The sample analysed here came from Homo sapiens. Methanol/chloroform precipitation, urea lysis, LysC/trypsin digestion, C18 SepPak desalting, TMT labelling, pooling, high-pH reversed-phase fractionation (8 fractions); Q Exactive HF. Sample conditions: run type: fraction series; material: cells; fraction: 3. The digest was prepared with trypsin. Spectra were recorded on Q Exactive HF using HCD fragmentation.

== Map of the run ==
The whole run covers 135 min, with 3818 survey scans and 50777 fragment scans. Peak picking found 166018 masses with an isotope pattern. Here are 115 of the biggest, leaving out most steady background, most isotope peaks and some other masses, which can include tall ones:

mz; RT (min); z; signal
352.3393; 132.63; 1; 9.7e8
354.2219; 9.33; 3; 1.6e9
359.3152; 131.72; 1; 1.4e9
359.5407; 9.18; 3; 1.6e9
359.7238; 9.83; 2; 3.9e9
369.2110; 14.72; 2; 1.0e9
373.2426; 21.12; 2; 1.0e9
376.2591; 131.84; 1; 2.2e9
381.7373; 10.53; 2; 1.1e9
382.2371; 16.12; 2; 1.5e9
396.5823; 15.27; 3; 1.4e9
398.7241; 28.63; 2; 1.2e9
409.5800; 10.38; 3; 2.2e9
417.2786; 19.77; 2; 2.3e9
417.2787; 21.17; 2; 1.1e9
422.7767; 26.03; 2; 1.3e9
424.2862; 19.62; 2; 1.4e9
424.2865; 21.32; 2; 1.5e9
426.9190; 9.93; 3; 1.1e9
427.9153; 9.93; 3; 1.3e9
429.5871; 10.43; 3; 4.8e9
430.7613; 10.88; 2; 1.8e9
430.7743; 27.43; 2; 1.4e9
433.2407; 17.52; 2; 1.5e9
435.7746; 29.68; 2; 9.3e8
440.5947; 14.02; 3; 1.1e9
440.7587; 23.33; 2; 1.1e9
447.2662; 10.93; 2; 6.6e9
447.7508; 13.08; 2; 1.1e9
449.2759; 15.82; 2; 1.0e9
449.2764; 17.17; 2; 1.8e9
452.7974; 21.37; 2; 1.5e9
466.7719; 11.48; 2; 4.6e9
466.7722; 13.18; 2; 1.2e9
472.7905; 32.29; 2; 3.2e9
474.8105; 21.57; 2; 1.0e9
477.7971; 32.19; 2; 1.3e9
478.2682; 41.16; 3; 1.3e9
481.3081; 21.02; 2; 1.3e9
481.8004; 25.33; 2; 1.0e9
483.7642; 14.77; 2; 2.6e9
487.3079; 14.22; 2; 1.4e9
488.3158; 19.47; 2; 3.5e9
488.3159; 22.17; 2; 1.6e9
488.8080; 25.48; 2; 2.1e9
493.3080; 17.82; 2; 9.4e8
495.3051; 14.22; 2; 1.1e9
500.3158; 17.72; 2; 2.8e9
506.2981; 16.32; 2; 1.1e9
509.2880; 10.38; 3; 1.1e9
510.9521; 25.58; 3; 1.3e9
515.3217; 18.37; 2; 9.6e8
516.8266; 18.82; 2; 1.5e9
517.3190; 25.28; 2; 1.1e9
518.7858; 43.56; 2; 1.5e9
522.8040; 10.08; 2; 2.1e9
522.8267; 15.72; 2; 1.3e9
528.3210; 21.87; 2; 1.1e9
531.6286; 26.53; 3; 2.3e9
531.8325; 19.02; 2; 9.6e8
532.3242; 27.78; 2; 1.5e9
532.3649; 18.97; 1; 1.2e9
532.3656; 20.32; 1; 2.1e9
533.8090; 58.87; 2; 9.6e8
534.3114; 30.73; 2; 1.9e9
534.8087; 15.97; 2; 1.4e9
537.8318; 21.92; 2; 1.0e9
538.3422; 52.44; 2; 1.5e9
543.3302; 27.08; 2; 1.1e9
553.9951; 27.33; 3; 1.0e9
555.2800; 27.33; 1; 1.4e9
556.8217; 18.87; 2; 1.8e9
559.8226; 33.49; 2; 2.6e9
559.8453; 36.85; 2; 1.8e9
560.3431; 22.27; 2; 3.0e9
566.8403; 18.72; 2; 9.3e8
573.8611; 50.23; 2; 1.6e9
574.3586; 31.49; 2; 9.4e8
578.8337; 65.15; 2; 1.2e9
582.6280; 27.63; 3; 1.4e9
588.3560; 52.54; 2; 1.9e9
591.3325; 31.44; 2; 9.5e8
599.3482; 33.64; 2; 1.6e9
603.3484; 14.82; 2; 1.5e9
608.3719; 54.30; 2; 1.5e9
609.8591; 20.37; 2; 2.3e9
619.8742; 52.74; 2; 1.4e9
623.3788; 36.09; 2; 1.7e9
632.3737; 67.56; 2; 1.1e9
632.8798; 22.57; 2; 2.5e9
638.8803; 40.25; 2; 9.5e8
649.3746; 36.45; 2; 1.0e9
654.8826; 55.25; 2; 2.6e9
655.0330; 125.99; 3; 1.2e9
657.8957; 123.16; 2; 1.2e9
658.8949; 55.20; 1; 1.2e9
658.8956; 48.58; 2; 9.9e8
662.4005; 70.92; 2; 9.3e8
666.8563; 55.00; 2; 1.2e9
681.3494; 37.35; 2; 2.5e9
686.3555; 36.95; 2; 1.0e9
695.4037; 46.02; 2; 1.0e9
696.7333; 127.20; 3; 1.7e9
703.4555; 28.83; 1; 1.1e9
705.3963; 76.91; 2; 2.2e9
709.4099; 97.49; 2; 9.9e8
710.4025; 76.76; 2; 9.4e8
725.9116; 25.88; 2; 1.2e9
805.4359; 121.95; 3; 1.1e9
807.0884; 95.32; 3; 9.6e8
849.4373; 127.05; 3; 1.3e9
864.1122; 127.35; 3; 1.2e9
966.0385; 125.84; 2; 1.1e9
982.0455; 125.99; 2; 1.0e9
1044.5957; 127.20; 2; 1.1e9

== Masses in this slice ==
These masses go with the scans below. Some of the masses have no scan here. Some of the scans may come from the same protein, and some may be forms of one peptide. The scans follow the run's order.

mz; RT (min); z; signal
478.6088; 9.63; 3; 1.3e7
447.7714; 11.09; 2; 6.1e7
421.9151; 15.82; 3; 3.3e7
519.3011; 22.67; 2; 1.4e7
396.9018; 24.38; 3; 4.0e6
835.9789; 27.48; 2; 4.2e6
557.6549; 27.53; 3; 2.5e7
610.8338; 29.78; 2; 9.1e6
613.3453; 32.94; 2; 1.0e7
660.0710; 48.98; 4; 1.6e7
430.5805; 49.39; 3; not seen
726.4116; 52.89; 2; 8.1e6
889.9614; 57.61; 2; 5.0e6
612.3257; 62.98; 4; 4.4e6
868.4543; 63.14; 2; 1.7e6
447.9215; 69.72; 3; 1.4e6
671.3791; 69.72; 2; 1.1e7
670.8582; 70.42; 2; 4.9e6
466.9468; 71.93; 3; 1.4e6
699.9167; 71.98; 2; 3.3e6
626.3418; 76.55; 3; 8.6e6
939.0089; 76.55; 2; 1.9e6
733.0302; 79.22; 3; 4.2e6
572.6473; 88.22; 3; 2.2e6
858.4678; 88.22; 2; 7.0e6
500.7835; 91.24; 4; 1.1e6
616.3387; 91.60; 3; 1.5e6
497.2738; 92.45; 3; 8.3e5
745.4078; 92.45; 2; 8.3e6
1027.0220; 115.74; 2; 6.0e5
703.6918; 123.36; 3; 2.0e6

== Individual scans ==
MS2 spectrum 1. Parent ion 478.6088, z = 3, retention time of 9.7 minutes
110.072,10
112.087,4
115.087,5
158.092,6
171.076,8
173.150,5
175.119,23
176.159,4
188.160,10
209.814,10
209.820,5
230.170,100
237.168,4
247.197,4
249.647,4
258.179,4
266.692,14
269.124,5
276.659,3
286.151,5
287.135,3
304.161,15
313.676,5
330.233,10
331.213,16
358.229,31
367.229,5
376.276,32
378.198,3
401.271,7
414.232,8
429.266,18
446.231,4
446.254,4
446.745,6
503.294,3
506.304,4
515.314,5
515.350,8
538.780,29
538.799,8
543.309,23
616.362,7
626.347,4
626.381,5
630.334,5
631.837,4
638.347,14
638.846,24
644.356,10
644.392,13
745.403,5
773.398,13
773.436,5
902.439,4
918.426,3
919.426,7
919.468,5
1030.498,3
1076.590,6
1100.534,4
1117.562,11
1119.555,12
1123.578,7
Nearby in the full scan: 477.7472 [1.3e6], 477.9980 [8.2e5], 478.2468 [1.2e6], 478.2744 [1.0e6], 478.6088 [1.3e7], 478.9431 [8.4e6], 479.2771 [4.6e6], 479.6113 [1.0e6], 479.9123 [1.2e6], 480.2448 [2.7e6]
Sequences that fit:
1. [TMT6plex]-QANTEERK[TMT6plex] [high]
Marked peaks: 112.087 = immonium R-NH3, 230.170 = intact tag, 258.179 = y2-NH3++, 266.692 = y2++, 269.124 = internal ANT-H2O, 287.135 = internal ANT, 330.233 = a1, 331.213 = y3++, 358.229 = b1, 376.276 = y1, 401.271 = a2, 429.266 = b2, 446.254 = y5++, 515.314 = a3, 515.350 = y2-NH3, 538.799 = y7++, 543.309 = b3, 616.362 = a4, 626.347 = b4-H2O, 644.356 = b4, 644.392 = y3-NH3, 745.403 = a5, 773.398 = b5, 773.436 = y4-NH3, 902.439 = b6, 1076.590 = y7

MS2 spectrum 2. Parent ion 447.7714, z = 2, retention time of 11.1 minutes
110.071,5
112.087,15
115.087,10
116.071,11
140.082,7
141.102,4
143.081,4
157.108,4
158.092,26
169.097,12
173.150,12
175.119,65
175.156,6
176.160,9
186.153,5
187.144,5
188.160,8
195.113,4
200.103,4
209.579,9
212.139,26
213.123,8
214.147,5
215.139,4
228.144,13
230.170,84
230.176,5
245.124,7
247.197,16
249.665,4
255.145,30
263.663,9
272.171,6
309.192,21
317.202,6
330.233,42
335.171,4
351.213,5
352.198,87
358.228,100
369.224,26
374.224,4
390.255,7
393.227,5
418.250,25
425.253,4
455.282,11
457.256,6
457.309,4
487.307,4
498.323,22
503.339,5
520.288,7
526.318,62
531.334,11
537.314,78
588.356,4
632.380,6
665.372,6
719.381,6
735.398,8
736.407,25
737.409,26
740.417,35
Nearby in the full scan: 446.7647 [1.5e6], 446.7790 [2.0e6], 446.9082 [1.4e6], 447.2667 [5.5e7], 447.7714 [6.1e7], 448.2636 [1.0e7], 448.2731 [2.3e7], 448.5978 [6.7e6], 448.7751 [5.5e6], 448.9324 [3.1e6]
Sequences that fit:
1. [TMT6plex]-PAGAPPR [very low]
2. [TMT6plex]-PGAAPPR [very low]
3. [TMT6plex]-AGPAPPR [very low]
4. [TMT6plex]-APGAPPR [very low]
Marked peaks (first sequence): 112.087 = immonium R-NH3, 157.108 = y1-H2O, 158.092 = y1-NH3, 175.119 = y1, 200.103 = internal AGA, 230.170 = intact tag, 255.145 = y2-NH3, 272.171 = y2, 351.213 = y3-H2O, 352.198 = y3-NH3, 369.224 = y3, 455.282 = b3, 498.323 = a4, 526.318 = b4

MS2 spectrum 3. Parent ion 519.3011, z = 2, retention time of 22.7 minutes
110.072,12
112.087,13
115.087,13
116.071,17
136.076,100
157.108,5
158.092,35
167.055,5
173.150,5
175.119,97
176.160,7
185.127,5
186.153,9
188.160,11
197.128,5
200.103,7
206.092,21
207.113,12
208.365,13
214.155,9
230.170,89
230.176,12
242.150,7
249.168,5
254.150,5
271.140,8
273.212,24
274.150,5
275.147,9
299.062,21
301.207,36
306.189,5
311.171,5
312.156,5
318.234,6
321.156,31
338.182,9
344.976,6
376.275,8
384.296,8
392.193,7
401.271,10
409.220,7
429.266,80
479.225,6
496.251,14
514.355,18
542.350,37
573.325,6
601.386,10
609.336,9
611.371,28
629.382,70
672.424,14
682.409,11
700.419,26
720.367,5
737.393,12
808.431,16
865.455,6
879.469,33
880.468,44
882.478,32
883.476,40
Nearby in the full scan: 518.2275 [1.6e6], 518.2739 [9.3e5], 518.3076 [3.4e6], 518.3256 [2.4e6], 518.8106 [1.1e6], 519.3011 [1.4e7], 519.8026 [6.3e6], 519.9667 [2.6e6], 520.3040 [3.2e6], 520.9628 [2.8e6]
Sequences that fit:
1. [TMT6plex]-AQISAYR [high]
Marked peaks: 112.087 = immonium R-NH3, 136.076 = immonium Y, 157.108 = y1-H2O, 158.092 = y1-NH3, 175.119 = y1, 214.155 = internal QI-CO, 230.170 = intact tag, 242.150 = internal QI, 273.212 = a1, 301.207 = b1, 321.156 = y2-NH3, 338.182 = y2, 392.193 = y3-NH3, 401.271 = a2, 409.220 = y3, 429.266 = b2, 479.225 = y4-NH3, 496.251 = y4, 514.355 = a3, 542.350 = b3, 601.386 = a4, 609.336 = y5, 611.371 = b4-H2O, 629.382 = b4, 672.424 = a5, 682.409 = b5-H2O, 700.419 = b5, 720.367 = y6-NH3, 737.393 = y6

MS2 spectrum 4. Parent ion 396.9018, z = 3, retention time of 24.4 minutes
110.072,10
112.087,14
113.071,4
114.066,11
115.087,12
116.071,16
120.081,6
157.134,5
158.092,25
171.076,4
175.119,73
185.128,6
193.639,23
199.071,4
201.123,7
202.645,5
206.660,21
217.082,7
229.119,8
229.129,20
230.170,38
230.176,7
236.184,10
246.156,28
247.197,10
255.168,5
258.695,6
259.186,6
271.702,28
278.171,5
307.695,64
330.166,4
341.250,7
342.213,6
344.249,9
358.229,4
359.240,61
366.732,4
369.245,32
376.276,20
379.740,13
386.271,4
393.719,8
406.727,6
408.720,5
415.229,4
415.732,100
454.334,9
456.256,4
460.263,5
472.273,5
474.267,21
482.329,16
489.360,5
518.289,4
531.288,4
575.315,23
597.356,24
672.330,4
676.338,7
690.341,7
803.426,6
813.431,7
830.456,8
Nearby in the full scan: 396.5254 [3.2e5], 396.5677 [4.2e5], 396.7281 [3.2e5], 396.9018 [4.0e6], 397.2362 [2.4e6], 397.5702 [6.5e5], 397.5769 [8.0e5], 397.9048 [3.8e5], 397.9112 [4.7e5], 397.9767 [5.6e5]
Sequences that fit:
1. [TMT6plex]-RLDTDLAR [high]
Marked peaks: 112.087 = immonium R-NH3, 157.134 = internal LA-CO, 158.092 = y1-NH3, 175.119 = y1, 185.128 = internal LA, 193.639 = b1++, 199.071 = internal DT-H2O, 201.123 = internal LD-CO, 217.082 = internal DT, 229.119 = internal LD, 229.129 = y2-NH3, 230.170 = intact tag, 246.156 = y2, 307.695 = b3++, 330.166 = internal LDT, 342.213 = y3-NH3, 359.240 = y3, 386.271 = b1, 406.727 = b5-H2O++, 415.732 = b5++, 456.256 = y4-H2O, 472.273 = b6++, 474.267 = y4, 482.329 = b2-NH3, 575.315 = y5, 597.356 = b3-NH3, 672.330 = y6-H2O, 690.341 = y6, 803.426 = y7, 813.431 = b5-NH3, 830.456 = b5

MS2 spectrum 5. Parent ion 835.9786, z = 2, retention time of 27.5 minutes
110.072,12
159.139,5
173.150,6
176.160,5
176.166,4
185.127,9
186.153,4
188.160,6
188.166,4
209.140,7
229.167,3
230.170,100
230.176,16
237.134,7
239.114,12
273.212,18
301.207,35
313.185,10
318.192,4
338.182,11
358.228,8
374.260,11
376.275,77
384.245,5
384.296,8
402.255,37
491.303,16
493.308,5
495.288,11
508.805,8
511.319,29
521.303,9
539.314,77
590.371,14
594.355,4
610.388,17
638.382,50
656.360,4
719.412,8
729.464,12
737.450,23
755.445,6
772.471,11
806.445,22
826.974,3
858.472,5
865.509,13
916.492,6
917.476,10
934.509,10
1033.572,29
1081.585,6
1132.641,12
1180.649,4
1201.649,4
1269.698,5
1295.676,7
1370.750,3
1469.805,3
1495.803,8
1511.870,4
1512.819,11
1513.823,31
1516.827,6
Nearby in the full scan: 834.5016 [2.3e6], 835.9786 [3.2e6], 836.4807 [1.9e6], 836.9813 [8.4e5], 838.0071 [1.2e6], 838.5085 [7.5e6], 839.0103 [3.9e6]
Sequences that fit:
1. [TMT6plex]-ATHVVQSEVDK[TMT6plex] [high]
Marked peaks: 110.072 = immonium H, 209.140 = internal HV-CO, 230.170 = intact tag, 237.134 = internal HV, 239.114 = internal TH, 273.212 = a1, 301.207 = b1, 338.182 = internal THV, 374.260 = a2, 376.275 = y1, 384.245 = b2-H2O, 402.255 = b2, 491.303 = y2, 511.319 = a3, 521.303 = b3-H2O, 539.314 = b3, 590.371 = y3, 610.388 = a4, 638.382 = b4, 719.412 = y4, 737.450 = b5, 806.445 = y5, 826.974 = prec-H2O++, 865.509 = b6, 916.492 = y6-H2O, 917.476 = y6-NH3, 934.509 = y6, 1033.572 = y7, 1081.585 = b8, 1132.641 = y8, 1180.649 = b9, 1269.698 = y9, 1295.676 = b10, 1370.750 = y10

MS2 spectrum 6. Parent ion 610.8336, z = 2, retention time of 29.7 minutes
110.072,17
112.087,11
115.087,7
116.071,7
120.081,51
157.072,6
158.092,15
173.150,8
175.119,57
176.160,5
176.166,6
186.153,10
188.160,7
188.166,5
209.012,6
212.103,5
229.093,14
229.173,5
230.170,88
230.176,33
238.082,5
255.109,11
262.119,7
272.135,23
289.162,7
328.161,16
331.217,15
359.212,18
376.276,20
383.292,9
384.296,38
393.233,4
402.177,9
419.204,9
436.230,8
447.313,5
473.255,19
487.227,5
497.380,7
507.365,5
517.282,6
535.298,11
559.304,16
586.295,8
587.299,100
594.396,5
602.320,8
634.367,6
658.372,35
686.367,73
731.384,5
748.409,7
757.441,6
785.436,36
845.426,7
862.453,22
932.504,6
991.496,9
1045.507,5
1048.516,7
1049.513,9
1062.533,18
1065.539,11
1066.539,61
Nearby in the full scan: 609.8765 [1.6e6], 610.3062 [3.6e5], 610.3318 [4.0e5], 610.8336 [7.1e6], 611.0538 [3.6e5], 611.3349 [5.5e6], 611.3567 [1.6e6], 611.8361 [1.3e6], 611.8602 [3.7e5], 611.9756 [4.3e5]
Sequences that fit:
1. [TMT6plex]-ENNVVFNR [high]
Marked peaks: 112.087 = immonium R-NH3, 120.081 = immonium F, 158.092 = y1-NH3, 175.119 = y1, 229.093 = internal NN, 230.170 = intact tag, 262.119 = internal FN, 272.135 = y2-NH3, 289.162 = y2, 328.161 = internal NNV, 331.217 = a1, 359.212 = b1, 419.204 = y3-NH3, 436.230 = y3, 473.255 = b2, 535.298 = y4, 559.304 = a3, 587.299 = b3, 602.320 = prec-NH3++, 634.367 = y5, 658.372 = a4, 686.367 = b4, 731.384 = y6-NH3, 748.409 = y6, 757.441 = a5, 785.436 = b5, 845.426 = y7-NH3, 862.453 = y7, 932.504 = b6

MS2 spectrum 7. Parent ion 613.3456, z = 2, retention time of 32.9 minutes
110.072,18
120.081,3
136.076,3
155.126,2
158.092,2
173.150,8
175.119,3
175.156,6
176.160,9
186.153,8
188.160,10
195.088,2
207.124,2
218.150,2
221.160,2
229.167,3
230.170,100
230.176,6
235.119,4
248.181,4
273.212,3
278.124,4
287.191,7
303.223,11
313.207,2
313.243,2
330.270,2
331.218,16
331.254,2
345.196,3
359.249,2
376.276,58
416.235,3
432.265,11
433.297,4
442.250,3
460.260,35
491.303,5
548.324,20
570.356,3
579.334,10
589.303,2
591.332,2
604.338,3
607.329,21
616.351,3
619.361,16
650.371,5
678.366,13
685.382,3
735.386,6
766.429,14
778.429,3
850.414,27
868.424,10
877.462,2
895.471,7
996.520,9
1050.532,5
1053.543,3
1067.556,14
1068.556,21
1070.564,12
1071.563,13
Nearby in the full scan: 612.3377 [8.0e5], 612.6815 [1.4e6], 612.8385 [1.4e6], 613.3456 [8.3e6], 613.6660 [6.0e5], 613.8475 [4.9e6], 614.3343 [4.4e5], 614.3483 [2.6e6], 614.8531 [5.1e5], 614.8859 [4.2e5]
Sequences that fit:
1. [TMT6plex]-TEFAGDK[TMT6plex] [high]
Marked peaks: 120.081 = immonium F, 230.170 = intact tag, 303.223 = a1, 331.218 = b1, 359.249 = y1-NH3, 376.276 = y1, 432.265 = a2, 442.250 = b2-H2O, 460.260 = b2, 491.303 = y2, 548.324 = y3, 579.334 = a3, 604.338 = prec-H2O++, 607.329 = b3, 619.361 = y4, 650.371 = a4, 678.366 = b4, 735.386 = b5, 766.429 = y5, 850.414 = b6, 877.462 = y6-H2O, 895.471 = y6

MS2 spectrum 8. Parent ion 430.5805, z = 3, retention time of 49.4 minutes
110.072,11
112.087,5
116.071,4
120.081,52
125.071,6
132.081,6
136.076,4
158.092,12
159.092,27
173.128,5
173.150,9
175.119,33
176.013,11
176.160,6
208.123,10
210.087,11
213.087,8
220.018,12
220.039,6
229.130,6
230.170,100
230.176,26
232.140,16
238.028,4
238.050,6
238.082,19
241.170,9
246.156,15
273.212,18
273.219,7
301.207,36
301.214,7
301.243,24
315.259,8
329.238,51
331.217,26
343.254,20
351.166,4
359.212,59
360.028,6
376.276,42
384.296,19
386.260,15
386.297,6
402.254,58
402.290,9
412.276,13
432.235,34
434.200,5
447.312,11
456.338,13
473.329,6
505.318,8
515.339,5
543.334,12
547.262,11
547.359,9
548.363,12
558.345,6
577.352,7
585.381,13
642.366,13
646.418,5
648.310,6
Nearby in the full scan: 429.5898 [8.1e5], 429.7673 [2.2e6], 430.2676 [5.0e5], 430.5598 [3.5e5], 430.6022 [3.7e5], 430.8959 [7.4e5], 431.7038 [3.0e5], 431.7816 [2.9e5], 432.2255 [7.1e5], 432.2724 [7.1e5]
Sequences that fit:
1. [TMT6plex]-AEIITVSDGR [low]
Marked peaks: 112.087 = immonium R-NH3, 158.092 = y1-NH3, 175.119 = y1, 230.170 = intact tag, 232.140 = y2, 273.212 = a1, 301.207 = b1, 402.254 = a2, 434.200 = y4, 515.339 = a3, 543.334 = b3

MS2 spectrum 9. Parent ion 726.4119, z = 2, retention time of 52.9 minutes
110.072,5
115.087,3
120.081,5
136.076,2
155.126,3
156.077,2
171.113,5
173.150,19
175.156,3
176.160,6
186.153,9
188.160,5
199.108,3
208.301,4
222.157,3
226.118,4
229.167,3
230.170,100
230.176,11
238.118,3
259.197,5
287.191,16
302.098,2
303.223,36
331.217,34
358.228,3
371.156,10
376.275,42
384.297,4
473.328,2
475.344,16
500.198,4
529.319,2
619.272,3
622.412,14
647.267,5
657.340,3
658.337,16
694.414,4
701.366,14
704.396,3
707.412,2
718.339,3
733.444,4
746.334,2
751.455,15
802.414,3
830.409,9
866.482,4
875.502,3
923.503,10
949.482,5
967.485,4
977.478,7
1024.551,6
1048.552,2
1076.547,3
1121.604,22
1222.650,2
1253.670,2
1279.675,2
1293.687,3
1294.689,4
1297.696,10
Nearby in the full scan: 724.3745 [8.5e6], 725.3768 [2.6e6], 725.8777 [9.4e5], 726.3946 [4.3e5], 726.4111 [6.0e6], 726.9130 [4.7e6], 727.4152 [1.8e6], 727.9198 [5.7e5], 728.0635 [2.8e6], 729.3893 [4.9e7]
Sequences that fit:
1. [TMT6plex]-TPTGDEFVK[TMT6plex] [high]
Marked peaks: 120.081 = immonium F, 171.113 = internal PT-CO, 199.108 = internal PT, 230.170 = intact tag, 302.098 = internal GDE, 303.223 = a1, 331.217 = b1, 371.156 = internal PTGD, 376.275 = y1, 475.344 = y2, 500.198 = internal PTGDE, 529.319 = b3, 622.412 = y3, 647.267 = internal PTGDEF, 701.366 = b5, 733.444 = y4-H2O, 751.455 = y4, 802.414 = a6, 830.409 = b6, 866.482 = y5, 923.503 = y6, 949.482 = a7, 977.478 = b7, 1024.551 = y7, 1048.552 = a8, 1076.547 = b8, 1121.604 = y8

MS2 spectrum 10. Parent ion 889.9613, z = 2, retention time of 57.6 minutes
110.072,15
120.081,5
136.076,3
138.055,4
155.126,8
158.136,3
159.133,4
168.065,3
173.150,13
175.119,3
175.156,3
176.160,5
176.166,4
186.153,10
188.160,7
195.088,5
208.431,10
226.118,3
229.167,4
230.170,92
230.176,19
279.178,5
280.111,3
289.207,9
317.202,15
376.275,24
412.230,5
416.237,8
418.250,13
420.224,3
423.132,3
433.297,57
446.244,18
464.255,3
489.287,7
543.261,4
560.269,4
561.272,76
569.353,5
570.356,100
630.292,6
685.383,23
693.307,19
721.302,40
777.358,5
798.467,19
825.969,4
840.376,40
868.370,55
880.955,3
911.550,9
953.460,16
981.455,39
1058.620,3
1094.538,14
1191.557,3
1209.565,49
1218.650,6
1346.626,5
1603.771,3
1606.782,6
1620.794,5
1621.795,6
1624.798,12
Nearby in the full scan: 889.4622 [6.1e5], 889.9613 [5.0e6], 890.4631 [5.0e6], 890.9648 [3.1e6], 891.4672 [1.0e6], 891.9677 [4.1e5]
Sequences that fit:
1. [TMT6plex]-SEDC[Carbamidomethyl]FILDHGK[TMT6plex] [high]
Marked peaks: 110.072 = immonium H, 120.081 = immonium F, 195.088 = internal HG, 230.170 = intact tag, 289.207 = a1, 317.202 = b1, 376.275 = y1, 418.250 = a2, 423.132 = internal DC[Carbamidomethyl]F, 433.297 = y2, 446.244 = b2, 543.261 = b3-H2O, 561.272 = b3, 570.356 = y3, 685.383 = y4, 693.307 = a4, 721.302 = b4, 798.467 = y5, 840.376 = a5, 868.370 = b5, 880.955 = prec-H2O++, 911.550 = y6, 953.460 = a6, 981.455 = b6, 1058.620 = y7, 1094.538 = b7, 1191.557 = b8-H2O, 1209.565 = b8, 1218.650 = y8, 1346.626 = b9

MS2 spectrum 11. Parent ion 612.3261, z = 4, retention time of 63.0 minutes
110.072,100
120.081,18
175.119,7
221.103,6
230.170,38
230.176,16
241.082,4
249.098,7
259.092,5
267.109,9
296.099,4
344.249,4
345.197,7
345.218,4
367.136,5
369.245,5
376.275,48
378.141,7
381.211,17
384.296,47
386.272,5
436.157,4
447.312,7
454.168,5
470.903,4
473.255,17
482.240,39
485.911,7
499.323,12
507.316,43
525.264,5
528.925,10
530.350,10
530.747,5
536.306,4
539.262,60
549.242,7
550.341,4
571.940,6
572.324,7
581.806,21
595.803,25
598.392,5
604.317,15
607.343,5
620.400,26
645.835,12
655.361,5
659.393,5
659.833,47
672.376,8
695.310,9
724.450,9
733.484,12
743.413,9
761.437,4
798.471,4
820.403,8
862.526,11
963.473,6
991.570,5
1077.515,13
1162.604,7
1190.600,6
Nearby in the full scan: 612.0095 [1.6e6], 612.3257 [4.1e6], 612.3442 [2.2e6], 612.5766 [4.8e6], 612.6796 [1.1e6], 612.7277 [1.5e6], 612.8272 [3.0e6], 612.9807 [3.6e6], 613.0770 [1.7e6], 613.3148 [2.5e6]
Sequences that fit:
1. [TMT6plex]-RPYDSDNLQHEELLMK[TMT6plex] [high]
Marked peaks: 110.072 = immonium H, 230.170 = intact tag, 241.082 = internal EE-H2O, 249.098 = internal HE-H2O, 259.092 = internal EE, 267.109 = internal HE, 376.275 = y1, 381.211 = b4++, 386.272 = b1, 482.240 = b6++, 485.911 = b10+++, 507.316 = y2, 528.925 = b11+++, 530.747 = b7-NH3++, 539.262 = b7++, 571.940 = b12+++, 595.803 = b8++, 620.400 = y3, 659.833 = b9++, 733.484 = y4, 862.526 = y5, 963.473 = b6, 991.570 = y6, 1077.515 = b7, 1162.604 = a8, 1190.600 = b8

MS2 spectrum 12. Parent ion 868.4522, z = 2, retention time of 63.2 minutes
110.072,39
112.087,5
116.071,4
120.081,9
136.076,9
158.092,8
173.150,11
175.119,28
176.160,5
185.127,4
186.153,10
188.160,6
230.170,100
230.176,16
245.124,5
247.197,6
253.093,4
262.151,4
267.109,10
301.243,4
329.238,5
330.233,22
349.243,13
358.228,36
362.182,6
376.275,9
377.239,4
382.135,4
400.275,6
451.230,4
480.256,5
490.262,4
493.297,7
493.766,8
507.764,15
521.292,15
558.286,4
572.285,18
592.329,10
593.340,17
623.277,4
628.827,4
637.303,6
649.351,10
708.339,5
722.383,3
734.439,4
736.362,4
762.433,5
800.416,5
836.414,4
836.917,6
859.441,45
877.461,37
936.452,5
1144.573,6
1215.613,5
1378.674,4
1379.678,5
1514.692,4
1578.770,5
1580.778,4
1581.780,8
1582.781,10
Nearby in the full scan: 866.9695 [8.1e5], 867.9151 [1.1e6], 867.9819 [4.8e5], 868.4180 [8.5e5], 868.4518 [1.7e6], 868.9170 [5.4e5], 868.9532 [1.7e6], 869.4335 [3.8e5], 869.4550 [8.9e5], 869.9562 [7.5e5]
Sequences that fit:
1. [TMT6plex]-QYAGLDHELAFSR [high]
Marked peaks: 110.072 = immonium H, 112.087 = immonium R-NH3, 120.081 = immonium F, 136.076 = immonium Y, 158.092 = y1-NH3, 175.119 = y1, 185.127 = internal LA, 230.170 = intact tag, 245.124 = y2-NH3, 253.093 = internal DH, 262.151 = y2, 267.109 = internal HE, 330.233 = a1, 358.228 = b1, 382.135 = internal DHE, 451.230 = internal HELA, 480.256 = y4, 493.297 = a2, 507.764 = b7++, 521.292 = b2, 572.285 = b8++, 592.329 = b3, 593.340 = y5, 628.827 = b9++, 649.351 = b4, 722.383 = y6, 734.439 = a5, 762.433 = b5, 859.441 = y7, 877.461 = b6, 1144.573 = y10, 1215.613 = y11, 1378.674 = y12, 1379.678 = y12 iso1

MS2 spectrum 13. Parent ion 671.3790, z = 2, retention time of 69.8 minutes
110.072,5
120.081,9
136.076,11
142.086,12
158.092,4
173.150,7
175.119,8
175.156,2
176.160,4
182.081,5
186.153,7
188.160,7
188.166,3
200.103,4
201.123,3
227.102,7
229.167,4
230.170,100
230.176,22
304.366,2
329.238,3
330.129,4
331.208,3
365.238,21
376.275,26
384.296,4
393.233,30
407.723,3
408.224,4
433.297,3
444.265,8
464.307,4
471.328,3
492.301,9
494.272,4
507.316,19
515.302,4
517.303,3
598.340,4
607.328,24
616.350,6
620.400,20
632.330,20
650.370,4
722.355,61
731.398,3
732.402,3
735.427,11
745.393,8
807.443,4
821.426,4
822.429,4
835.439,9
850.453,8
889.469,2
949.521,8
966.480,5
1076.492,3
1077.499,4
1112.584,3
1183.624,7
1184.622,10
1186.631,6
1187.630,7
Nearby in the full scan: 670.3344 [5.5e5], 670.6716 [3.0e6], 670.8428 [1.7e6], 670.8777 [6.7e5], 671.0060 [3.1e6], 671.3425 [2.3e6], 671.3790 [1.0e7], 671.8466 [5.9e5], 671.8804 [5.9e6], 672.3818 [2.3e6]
Sequences that fit:
1. [TMT6plex]-YVDDIMK[TMT6plex] [high]
Marked peaks: 136.076 = immonium Y, 230.170 = intact tag, 330.129 = internal VDD, 365.238 = a1, 376.275 = y1, 393.233 = b1, 464.307 = a2, 492.301 = b2, 507.316 = y2, 607.328 = b3, 620.400 = y3, 722.355 = b4, 735.427 = y4, 807.443 = a5, 835.439 = b5, 850.453 = y5, 949.521 = y6, 966.480 = b6

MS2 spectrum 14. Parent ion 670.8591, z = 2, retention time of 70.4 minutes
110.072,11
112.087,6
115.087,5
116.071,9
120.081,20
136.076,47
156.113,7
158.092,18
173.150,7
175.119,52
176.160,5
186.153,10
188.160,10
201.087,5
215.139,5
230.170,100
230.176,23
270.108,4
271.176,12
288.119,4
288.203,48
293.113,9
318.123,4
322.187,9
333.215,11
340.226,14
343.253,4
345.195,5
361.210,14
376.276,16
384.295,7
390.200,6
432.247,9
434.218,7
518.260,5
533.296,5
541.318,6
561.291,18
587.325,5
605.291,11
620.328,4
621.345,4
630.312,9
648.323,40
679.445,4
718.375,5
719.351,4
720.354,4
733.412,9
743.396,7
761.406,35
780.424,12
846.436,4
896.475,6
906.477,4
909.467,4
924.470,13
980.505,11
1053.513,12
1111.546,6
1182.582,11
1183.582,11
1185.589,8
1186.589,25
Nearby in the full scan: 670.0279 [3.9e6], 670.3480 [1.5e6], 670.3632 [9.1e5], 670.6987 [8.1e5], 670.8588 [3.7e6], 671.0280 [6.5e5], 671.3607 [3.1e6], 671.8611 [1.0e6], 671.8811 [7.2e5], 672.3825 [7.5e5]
Sequences that fit:
1. [TMT6plex]-MAESLYEIR [high]
Marked peaks: 112.087 = immonium R-NH3, 136.076 = immonium Y, 158.092 = y1-NH3, 175.119 = y1, 201.087 = internal AE, 230.170 = intact tag, 270.108 = internal AES-H2O, 271.176 = y2-NH3, 288.119 = internal AES, 288.203 = y2, 293.113 = internal YE, 333.215 = a1, 361.210 = b1, 432.247 = b2, 533.296 = a3, 561.291 = b3, 620.328 = a4, 630.312 = b4-H2O, 648.323 = b4, 733.412 = a5, 743.396 = b5-H2O, 761.406 = b5, 780.424 = y6, 896.475 = a6, 909.467 = y7, 924.470 = b6, 980.505 = y8, 1053.513 = b7
Likely interfering peptide: [TMT6plex]-YLDGLDVC[Carbamidomethyl]R, charge 2, m/z 670.35; its peaks: 434.218 = y3, 621.345 = b3, 719.351 = y6, 906.477 = b6

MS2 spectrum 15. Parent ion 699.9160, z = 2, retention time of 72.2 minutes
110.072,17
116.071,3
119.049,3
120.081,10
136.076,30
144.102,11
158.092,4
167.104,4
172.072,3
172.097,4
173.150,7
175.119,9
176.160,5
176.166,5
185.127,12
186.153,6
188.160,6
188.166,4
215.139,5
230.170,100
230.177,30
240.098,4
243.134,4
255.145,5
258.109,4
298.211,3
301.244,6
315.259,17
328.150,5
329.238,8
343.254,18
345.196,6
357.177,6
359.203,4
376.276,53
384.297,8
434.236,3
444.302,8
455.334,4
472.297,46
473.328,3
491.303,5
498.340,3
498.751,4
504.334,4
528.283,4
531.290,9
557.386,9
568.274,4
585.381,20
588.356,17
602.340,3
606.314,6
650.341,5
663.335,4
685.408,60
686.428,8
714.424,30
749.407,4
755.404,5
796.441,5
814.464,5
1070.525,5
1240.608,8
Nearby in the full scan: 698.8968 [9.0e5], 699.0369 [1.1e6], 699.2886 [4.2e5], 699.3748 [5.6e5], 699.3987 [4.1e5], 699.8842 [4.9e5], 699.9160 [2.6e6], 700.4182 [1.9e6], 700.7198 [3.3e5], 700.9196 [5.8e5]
Sequences that fit:
1. [TMT6plex]-IELEPPDK[TMT6plex] [high]
Marked peaks: 215.139 = internal EL-CO, 230.170 = intact tag, 243.134 = internal EL, 315.259 = a1, 343.254 = b1, 376.276 = y1, 444.302 = a2, 472.297 = b2, 491.303 = y2, 557.386 = a3, 585.381 = b3, 588.356 = y3, 685.408 = y4, 686.428 = a4, 714.424 = b4, 796.441 = y5-H2O

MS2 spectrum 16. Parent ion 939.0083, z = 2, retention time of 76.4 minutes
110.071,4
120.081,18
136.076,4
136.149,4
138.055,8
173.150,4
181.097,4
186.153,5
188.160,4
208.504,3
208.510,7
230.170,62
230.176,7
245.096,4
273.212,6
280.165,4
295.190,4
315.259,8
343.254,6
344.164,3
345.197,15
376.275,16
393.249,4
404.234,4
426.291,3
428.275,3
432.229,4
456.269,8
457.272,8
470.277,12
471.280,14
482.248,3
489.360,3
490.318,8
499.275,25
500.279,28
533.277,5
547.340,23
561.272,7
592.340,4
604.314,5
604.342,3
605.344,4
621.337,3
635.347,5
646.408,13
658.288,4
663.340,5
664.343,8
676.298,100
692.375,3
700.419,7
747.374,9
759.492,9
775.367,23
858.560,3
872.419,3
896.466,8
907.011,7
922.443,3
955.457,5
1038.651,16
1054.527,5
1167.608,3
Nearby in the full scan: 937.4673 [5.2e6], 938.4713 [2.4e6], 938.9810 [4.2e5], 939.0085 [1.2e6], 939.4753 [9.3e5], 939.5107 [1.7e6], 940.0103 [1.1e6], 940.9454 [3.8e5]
Sequences that fit:
1. [TMT6plex]-DSEDVPM[Oxidation]VLVGNK[TMT6plex] [high]
Marked peaks: 230.170 = intact tag, 344.164 = internal VPM[Oxidation], 345.197 = b1, 376.275 = y1, 404.234 = a2, 432.229 = b2, 490.318 = y2, 533.277 = a3, 547.340 = y3, 561.272 = b3, 646.408 = y4, 658.288 = b4-H2O, 676.298 = b4, 747.374 = a5, 759.492 = y5, 775.367 = b5, 858.560 = y6, 872.419 = b6, 907.011 = prec-CH4SO++, 955.457 = b7-CH4SO, 1038.651 = y8-CH4SO, 1054.527 = b8-CH4SO, 1167.608 = b9-CH4SO

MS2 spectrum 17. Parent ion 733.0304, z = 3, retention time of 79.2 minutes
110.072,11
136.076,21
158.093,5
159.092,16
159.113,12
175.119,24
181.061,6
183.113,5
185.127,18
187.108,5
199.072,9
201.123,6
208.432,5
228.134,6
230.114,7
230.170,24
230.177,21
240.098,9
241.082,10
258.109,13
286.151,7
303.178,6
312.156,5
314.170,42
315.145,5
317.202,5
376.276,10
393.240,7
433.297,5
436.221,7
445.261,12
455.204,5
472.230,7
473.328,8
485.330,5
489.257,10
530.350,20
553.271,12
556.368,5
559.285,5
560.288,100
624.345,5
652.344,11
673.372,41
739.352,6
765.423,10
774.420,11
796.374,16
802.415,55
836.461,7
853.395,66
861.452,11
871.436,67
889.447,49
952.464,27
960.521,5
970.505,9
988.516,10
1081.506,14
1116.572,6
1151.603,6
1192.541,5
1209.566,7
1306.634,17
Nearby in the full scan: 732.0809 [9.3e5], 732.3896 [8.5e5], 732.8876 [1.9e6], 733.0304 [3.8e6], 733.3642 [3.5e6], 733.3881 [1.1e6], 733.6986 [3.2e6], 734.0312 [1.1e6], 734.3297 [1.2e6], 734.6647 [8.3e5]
Sequences that fit:
1. [TMT6plex]-SQDLESVQEVGGSYWQR [high]
Marked peaks: 136.076 = immonium Y, 158.093 = y1-NH3, 159.092 = immonium W, 159.113 = internal SV-CO, 175.119 = y1, 187.108 = internal SV, 228.134 = internal VQ, 230.114 = internal QE-CO, 230.170 = intact tag, 240.098 = internal QE-H2O, 258.109 = internal QE, 286.151 = y2-NH3, 303.178 = y2, 315.145 = internal WQ, 317.202 = b1, 445.261 = b2, 472.230 = y3-NH3, 489.257 = y3, 560.288 = b3, 673.372 = b4, 739.352 = y5, 774.420 = a5, 796.374 = y6, 802.415 = b5, 853.395 = y7, 861.452 = a6, 871.436 = b6-H2O, 889.447 = b6, 952.464 = y8, 960.521 = a7, 970.505 = b7-H2O, 988.516 = b7, 1081.506 = y9, 1116.572 = b8, 1192.541 = y10-NH3, 1209.566 = y10

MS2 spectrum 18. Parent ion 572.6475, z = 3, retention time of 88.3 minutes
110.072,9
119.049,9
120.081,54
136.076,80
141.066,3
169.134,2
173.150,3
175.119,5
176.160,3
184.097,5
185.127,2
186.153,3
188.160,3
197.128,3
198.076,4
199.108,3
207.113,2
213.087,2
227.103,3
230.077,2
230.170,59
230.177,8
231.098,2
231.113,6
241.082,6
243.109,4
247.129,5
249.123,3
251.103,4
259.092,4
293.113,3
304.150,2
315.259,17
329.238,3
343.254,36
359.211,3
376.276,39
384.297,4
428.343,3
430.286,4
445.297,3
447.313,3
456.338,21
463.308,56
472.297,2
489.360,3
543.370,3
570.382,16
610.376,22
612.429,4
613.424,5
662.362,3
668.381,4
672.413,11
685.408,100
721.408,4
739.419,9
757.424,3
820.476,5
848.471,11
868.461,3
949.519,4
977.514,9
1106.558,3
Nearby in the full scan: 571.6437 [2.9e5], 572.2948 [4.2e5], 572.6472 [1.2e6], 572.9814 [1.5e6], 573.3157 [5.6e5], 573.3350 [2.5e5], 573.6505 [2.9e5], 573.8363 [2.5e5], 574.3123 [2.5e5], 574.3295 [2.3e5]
Sequences that fit:
1. [TMT6plex]-IINDYEEFSK[TMT6plex] [high]
Marked peaks: 120.081 = immonium F, 136.076 = immonium Y, 230.077 = internal ND, 230.170 = intact tag, 231.098 = internal EE-CO, 241.082 = internal EE-H2O, 259.092 = internal EE, 293.113 = internal YE, 315.259 = a1, 343.254 = b1, 376.276 = y1, 428.343 = a2, 445.297 = y2-H2O, 456.338 = b2, 463.308 = y2, 570.382 = b3, 610.376 = y3, 668.381 = b4-NH3, 685.408 = b4, 721.408 = y4-H2O, 739.419 = y4, 820.476 = a5, 848.471 = b5, 868.461 = y5, 949.519 = a6, 977.514 = b6, 1106.558 = b7

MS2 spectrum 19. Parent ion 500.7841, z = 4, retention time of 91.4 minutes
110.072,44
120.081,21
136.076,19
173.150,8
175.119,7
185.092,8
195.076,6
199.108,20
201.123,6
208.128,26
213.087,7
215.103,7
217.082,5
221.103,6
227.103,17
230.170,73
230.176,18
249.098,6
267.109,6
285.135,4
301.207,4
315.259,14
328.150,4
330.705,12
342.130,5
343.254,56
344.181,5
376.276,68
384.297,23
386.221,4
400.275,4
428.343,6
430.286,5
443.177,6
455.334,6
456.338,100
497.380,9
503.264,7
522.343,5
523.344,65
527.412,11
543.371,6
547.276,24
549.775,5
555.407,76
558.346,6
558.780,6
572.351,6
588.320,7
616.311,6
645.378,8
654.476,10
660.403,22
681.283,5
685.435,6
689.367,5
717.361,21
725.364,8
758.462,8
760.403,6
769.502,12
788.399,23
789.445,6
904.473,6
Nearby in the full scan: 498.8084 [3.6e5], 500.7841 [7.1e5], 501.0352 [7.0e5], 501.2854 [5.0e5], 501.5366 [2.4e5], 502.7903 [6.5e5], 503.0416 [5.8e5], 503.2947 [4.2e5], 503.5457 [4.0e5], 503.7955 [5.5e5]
Sequences that fit:
1. [TMT6plex]-LLVVDPETDEHFK[TMT6plex] [high]
Marked peaks: 110.072 = immonium H, 120.081 = immonium F, 185.092 = internal DP-CO, 199.108 = internal PE-CO, 213.087 = internal DP, 215.103 = internal VD, 217.082 = internal TD, 227.103 = internal PE, 230.170 = intact tag, 249.098 = internal EH-H2O, 267.109 = internal EH, 285.135 = internal HF, 315.259 = a1, 328.150 = internal PET, 330.705 = y3++, 342.130 = internal DPE, 343.254 = b1, 376.276 = y1, 386.221 = y4-H2O++, 428.343 = a2, 443.177 = internal DPET, 456.338 = b2, 503.264 = y6++, 523.344 = y2, 527.412 = a3, 555.407 = b3, 558.780 = y7-H2O++, 616.311 = y8++, 654.476 = b4, 660.403 = y3, 769.502 = b5, 789.445 = y4, 904.473 = y5

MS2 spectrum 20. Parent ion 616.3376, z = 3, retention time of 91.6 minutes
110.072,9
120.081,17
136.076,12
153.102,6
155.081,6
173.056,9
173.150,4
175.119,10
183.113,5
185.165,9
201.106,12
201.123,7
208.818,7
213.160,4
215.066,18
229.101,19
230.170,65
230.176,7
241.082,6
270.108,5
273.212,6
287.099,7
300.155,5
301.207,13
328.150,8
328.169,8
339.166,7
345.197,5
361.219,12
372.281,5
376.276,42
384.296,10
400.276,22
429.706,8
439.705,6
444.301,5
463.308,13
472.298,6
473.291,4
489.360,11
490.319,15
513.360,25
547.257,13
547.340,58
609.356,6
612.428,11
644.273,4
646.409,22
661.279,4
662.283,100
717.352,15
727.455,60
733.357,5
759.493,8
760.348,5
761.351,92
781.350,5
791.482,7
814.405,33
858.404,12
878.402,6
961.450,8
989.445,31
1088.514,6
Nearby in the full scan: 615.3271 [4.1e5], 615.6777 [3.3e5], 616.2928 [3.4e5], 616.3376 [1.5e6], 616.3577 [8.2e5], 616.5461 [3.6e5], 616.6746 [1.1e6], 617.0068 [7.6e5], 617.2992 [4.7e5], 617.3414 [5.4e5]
Sequences that fit:
1. [TMT6plex]-DSDDVPMVLVGNK[TMT6plex] [high]
Marked peaks: 185.165 = internal VL-CO, 201.106 = internal PM-CO, 213.160 = internal VL, 229.101 = internal PM, 230.170 = intact tag, 328.169 = internal VPM, 345.197 = b1, 376.276 = y1, 473.291 = y2-NH3, 490.319 = y2, 547.257 = b3, 547.340 = y3, 644.273 = b4-H2O, 646.409 = y4, 662.283 = b4, 733.357 = a5, 759.493 = y5, 761.351 = b5, 858.404 = b6, 961.450 = a7, 989.445 = b7, 1088.514 = b8

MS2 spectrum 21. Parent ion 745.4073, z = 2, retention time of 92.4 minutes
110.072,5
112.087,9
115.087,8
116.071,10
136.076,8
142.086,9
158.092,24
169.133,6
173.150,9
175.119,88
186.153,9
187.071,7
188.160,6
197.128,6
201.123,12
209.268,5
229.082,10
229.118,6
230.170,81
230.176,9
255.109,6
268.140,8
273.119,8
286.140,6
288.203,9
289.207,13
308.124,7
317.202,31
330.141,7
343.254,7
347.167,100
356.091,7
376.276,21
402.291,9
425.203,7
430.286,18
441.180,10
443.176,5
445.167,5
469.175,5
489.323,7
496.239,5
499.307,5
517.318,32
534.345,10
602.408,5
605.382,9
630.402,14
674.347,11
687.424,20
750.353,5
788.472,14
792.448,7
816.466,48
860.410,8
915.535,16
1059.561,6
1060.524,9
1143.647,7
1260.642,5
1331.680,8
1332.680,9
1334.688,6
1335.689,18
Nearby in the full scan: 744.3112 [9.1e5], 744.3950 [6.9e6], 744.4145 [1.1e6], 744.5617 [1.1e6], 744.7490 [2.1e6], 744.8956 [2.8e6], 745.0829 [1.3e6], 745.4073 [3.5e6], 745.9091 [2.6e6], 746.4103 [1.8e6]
Sequences that fit:
1. [TMT6plex]-SLSLGEVLDGDR [high]
Marked peaks: 112.087 = immonium R-NH3, 158.092 = y1-NH3, 175.119 = y1, 187.071 = internal GE, 201.123 = internal LS, 229.118 = internal EV, 230.170 = intact tag, 273.119 = y2-NH3, 286.140 = internal GEV, 289.207 = a1, 317.202 = b1, 330.141 = y3-NH3, 347.167 = y3, 402.291 = a2, 430.286 = b2, 445.167 = y4-NH3, 489.323 = a3, 499.307 = b3-H2O, 517.318 = b3, 602.408 = a4, 630.402 = b4, 674.347 = y6, 687.424 = b5, 788.472 = a6, 816.466 = b6, 860.410 = y8, 915.535 = b7, 1060.524 = y10, 1143.647 = b9

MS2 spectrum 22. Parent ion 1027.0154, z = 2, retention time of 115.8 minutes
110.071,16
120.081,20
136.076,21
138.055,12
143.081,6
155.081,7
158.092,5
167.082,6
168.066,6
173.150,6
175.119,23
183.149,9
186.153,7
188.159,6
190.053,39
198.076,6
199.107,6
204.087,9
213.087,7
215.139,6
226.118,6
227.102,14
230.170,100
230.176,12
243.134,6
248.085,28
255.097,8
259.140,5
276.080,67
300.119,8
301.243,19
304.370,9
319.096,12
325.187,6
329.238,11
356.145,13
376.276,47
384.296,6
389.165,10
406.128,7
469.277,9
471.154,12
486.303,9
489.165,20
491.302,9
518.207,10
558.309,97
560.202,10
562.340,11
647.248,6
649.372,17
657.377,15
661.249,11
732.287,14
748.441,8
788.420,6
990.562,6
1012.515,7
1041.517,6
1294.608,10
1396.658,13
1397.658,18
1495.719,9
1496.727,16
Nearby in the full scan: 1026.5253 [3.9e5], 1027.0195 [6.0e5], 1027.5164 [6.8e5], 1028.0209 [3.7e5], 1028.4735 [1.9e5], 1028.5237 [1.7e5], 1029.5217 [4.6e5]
Sequences that fit:
1. [TMT6plex]-VNDVPEEFMYNPLTR [fairly high]
Marked peaks: 120.081 = immonium F, 136.076 = immonium Y, 158.092 = y1-NH3, 175.119 = y1, 230.170 = intact tag, 259.140 = y2-NH3, 301.243 = a1, 325.187 = internal NPL, 329.238 = b1, 356.145 = internal PEE, 469.277 = y4-NH3, 486.303 = y4, 558.309 = b3, 657.377 = b4, 1012.515 = b7, 1041.517 = y8, 1396.658 = y11, 1397.658 = y11 iso1, 1495.719 = y12, 1496.727 = y12 iso1

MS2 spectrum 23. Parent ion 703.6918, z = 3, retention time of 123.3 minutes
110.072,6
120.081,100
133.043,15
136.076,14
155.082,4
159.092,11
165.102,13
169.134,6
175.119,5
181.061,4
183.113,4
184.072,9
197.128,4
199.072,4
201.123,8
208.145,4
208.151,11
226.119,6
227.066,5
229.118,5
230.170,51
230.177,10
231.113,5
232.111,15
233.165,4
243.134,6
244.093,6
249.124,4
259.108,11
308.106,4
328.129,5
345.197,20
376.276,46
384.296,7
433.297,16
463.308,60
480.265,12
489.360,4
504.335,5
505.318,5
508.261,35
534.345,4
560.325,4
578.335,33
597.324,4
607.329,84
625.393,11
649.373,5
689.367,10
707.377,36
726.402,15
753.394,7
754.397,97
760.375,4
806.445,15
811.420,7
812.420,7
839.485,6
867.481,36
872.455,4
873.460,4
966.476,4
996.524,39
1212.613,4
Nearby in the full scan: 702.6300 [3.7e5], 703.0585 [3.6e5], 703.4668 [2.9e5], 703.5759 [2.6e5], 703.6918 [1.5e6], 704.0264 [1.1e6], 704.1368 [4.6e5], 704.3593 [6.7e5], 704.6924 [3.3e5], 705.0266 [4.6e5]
Sequences that fit:
1. [TMT6plex]-DYVFIEFC[Carbamidomethyl]VEDSK[TMT6plex] [high]
Marked peaks: 120.081 = immonium F, 133.043 = immonium C(cam), 136.076 = immonium Y, 201.123 = internal VE-CO, 229.118 = internal VE, 230.170 = intact tag, 243.134 = internal IE, 308.106 = internal FC[Carbamidomethyl], 345.197 = b1, 376.276 = y1, 463.308 = y2, 480.265 = a2, 508.261 = b2, 560.325 = y3-H2O, 578.335 = y3, 607.329 = b3, 689.367 = y4-H2O, 707.377 = y4, 726.402 = a4, 754.397 = b4, 806.445 = y5, 839.485 = a5, 867.481 = b5, 966.476 = y6, 996.524 = b6

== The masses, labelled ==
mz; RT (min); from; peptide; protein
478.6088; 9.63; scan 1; [TMT6plex]-QANTEERK[TMT6plex]; GSN
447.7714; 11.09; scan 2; [TMT6plex]-PAGAPPR (only a guess); -
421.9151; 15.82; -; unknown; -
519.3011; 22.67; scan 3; [TMT6plex]-AQISAYR; CASP8
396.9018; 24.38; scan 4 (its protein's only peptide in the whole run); [TMT6plex]-RLDTDLAR; ING4 (rests on one peptide)
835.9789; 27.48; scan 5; [TMT6plex]-ATHVVQSEVDK[TMT6plex]; ELMOD2
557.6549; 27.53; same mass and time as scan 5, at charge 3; [TMT6plex]-ATHVVQSEVDK[TMT6plex]; ELMOD2
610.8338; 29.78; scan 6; [TMT6plex]-ENNVVFNR; TIMM44
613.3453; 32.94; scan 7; [TMT6plex]-TEFAGDK[TMT6plex]; TIMM44
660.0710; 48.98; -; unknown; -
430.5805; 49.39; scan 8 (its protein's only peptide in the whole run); [TMT6plex]-AEIITVSDGR (only a guess); VPS25, if the peptide is right (rests on one peptide)
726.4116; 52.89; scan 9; [TMT6plex]-TPTGDEFVK[TMT6plex]; POLD1
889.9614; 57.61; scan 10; [TMT6plex]-SEDC[Carbamidomethyl]FILDHGK[TMT6plex]; GSN
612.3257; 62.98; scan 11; [TMT6plex]-RPYDSDNLQHEELLMK[TMT6plex]; ELMOD2
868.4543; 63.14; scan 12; [TMT6plex]-QYAGLDHELAFSR; SIGMAR1
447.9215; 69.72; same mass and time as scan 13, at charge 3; [TMT6plex]-YVDDIMK[TMT6plex]; ELMOD2
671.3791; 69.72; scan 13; [TMT6plex]-YVDDIMK[TMT6plex]; ELMOD2
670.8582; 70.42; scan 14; [TMT6plex]-MAESLYEIR; TM9SF1
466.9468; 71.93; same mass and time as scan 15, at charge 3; [TMT6plex]-IELEPPDK[TMT6plex]; HEATR1
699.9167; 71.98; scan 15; [TMT6plex]-IELEPPDK[TMT6plex]; HEATR1
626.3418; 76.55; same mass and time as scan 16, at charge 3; [TMT6plex]-DSEDVPM[Oxidation]VLVGNK[TMT6plex]; a variant or close relative of HRAS
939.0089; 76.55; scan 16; [TMT6plex]-DSEDVPM[Oxidation]VLVGNK[TMT6plex]; a variant or close relative of HRAS
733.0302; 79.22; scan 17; [TMT6plex]-SQDLESVQEVGGSYWQR; HEATR1
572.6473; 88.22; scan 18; [TMT6plex]-IINDYEEFSK[TMT6plex]; CASP8
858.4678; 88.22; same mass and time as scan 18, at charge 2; [TMT6plex]-IINDYEEFSK[TMT6plex]; CASP8
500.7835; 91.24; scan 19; [TMT6plex]-LLVVDPETDEHFK[TMT6plex]; NHERF2 (or a close relative)
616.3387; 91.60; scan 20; [TMT6plex]-DSDDVPMVLVGNK[TMT6plex]; HRAS (or a close relative)
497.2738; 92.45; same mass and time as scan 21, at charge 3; [TMT6plex]-SLSLGEVLDGDR; TM9SF1
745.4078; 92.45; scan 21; [TMT6plex]-SLSLGEVLDGDR; TM9SF1
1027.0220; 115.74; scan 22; [TMT6plex]-VNDVPEEFMYNPLTR; SEC24B
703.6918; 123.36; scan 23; [TMT6plex]-DYVFIEFC[Carbamidomethyl]VEDSK[TMT6plex]; PTGES3

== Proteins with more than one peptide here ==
- Scans 1 and 10: 2 peptides of Gelsolin (GSN, P06396). These scans cover residues 328-338 and 349-356 of its 782 residues.
- Scans 3 and 18: 2 peptides of Caspase-8 (CASP8, Q14790). These scans cover residues 96-102 and 174-183 of its 479 residues.
- Scans 5, 11 and 13: 3 peptides of ELMO domain-containing protein 2 (ELMOD2, Q8IZ81). These scans cover residues 62-79 and 118-133 of its 293 residues.
- Scans 6 and 7: 2 peptides of Mitochondrial import inner membrane translocase subunit TIM44 (TIMM44, O43615). These scans cover residues 211-217 and 250-257 of its 452 residues.
- Scans 14 and 21: 2 peptides of Transmembrane 9 superfamily member 1 (TM9SF1, O15321). These scans cover residues 76-96 of its 606 residues.
- Scans 15 and 17: 2 peptides of HEAT repeat-containing protein 1 (HEATR1, Q9H583). These scans cover residues 1163-1170 and 1190-1206 of its 2144 residues.
- Scans 16 and 20: 2 peptides of GTPase HRas (HRAS, P01112) or of its close relatives.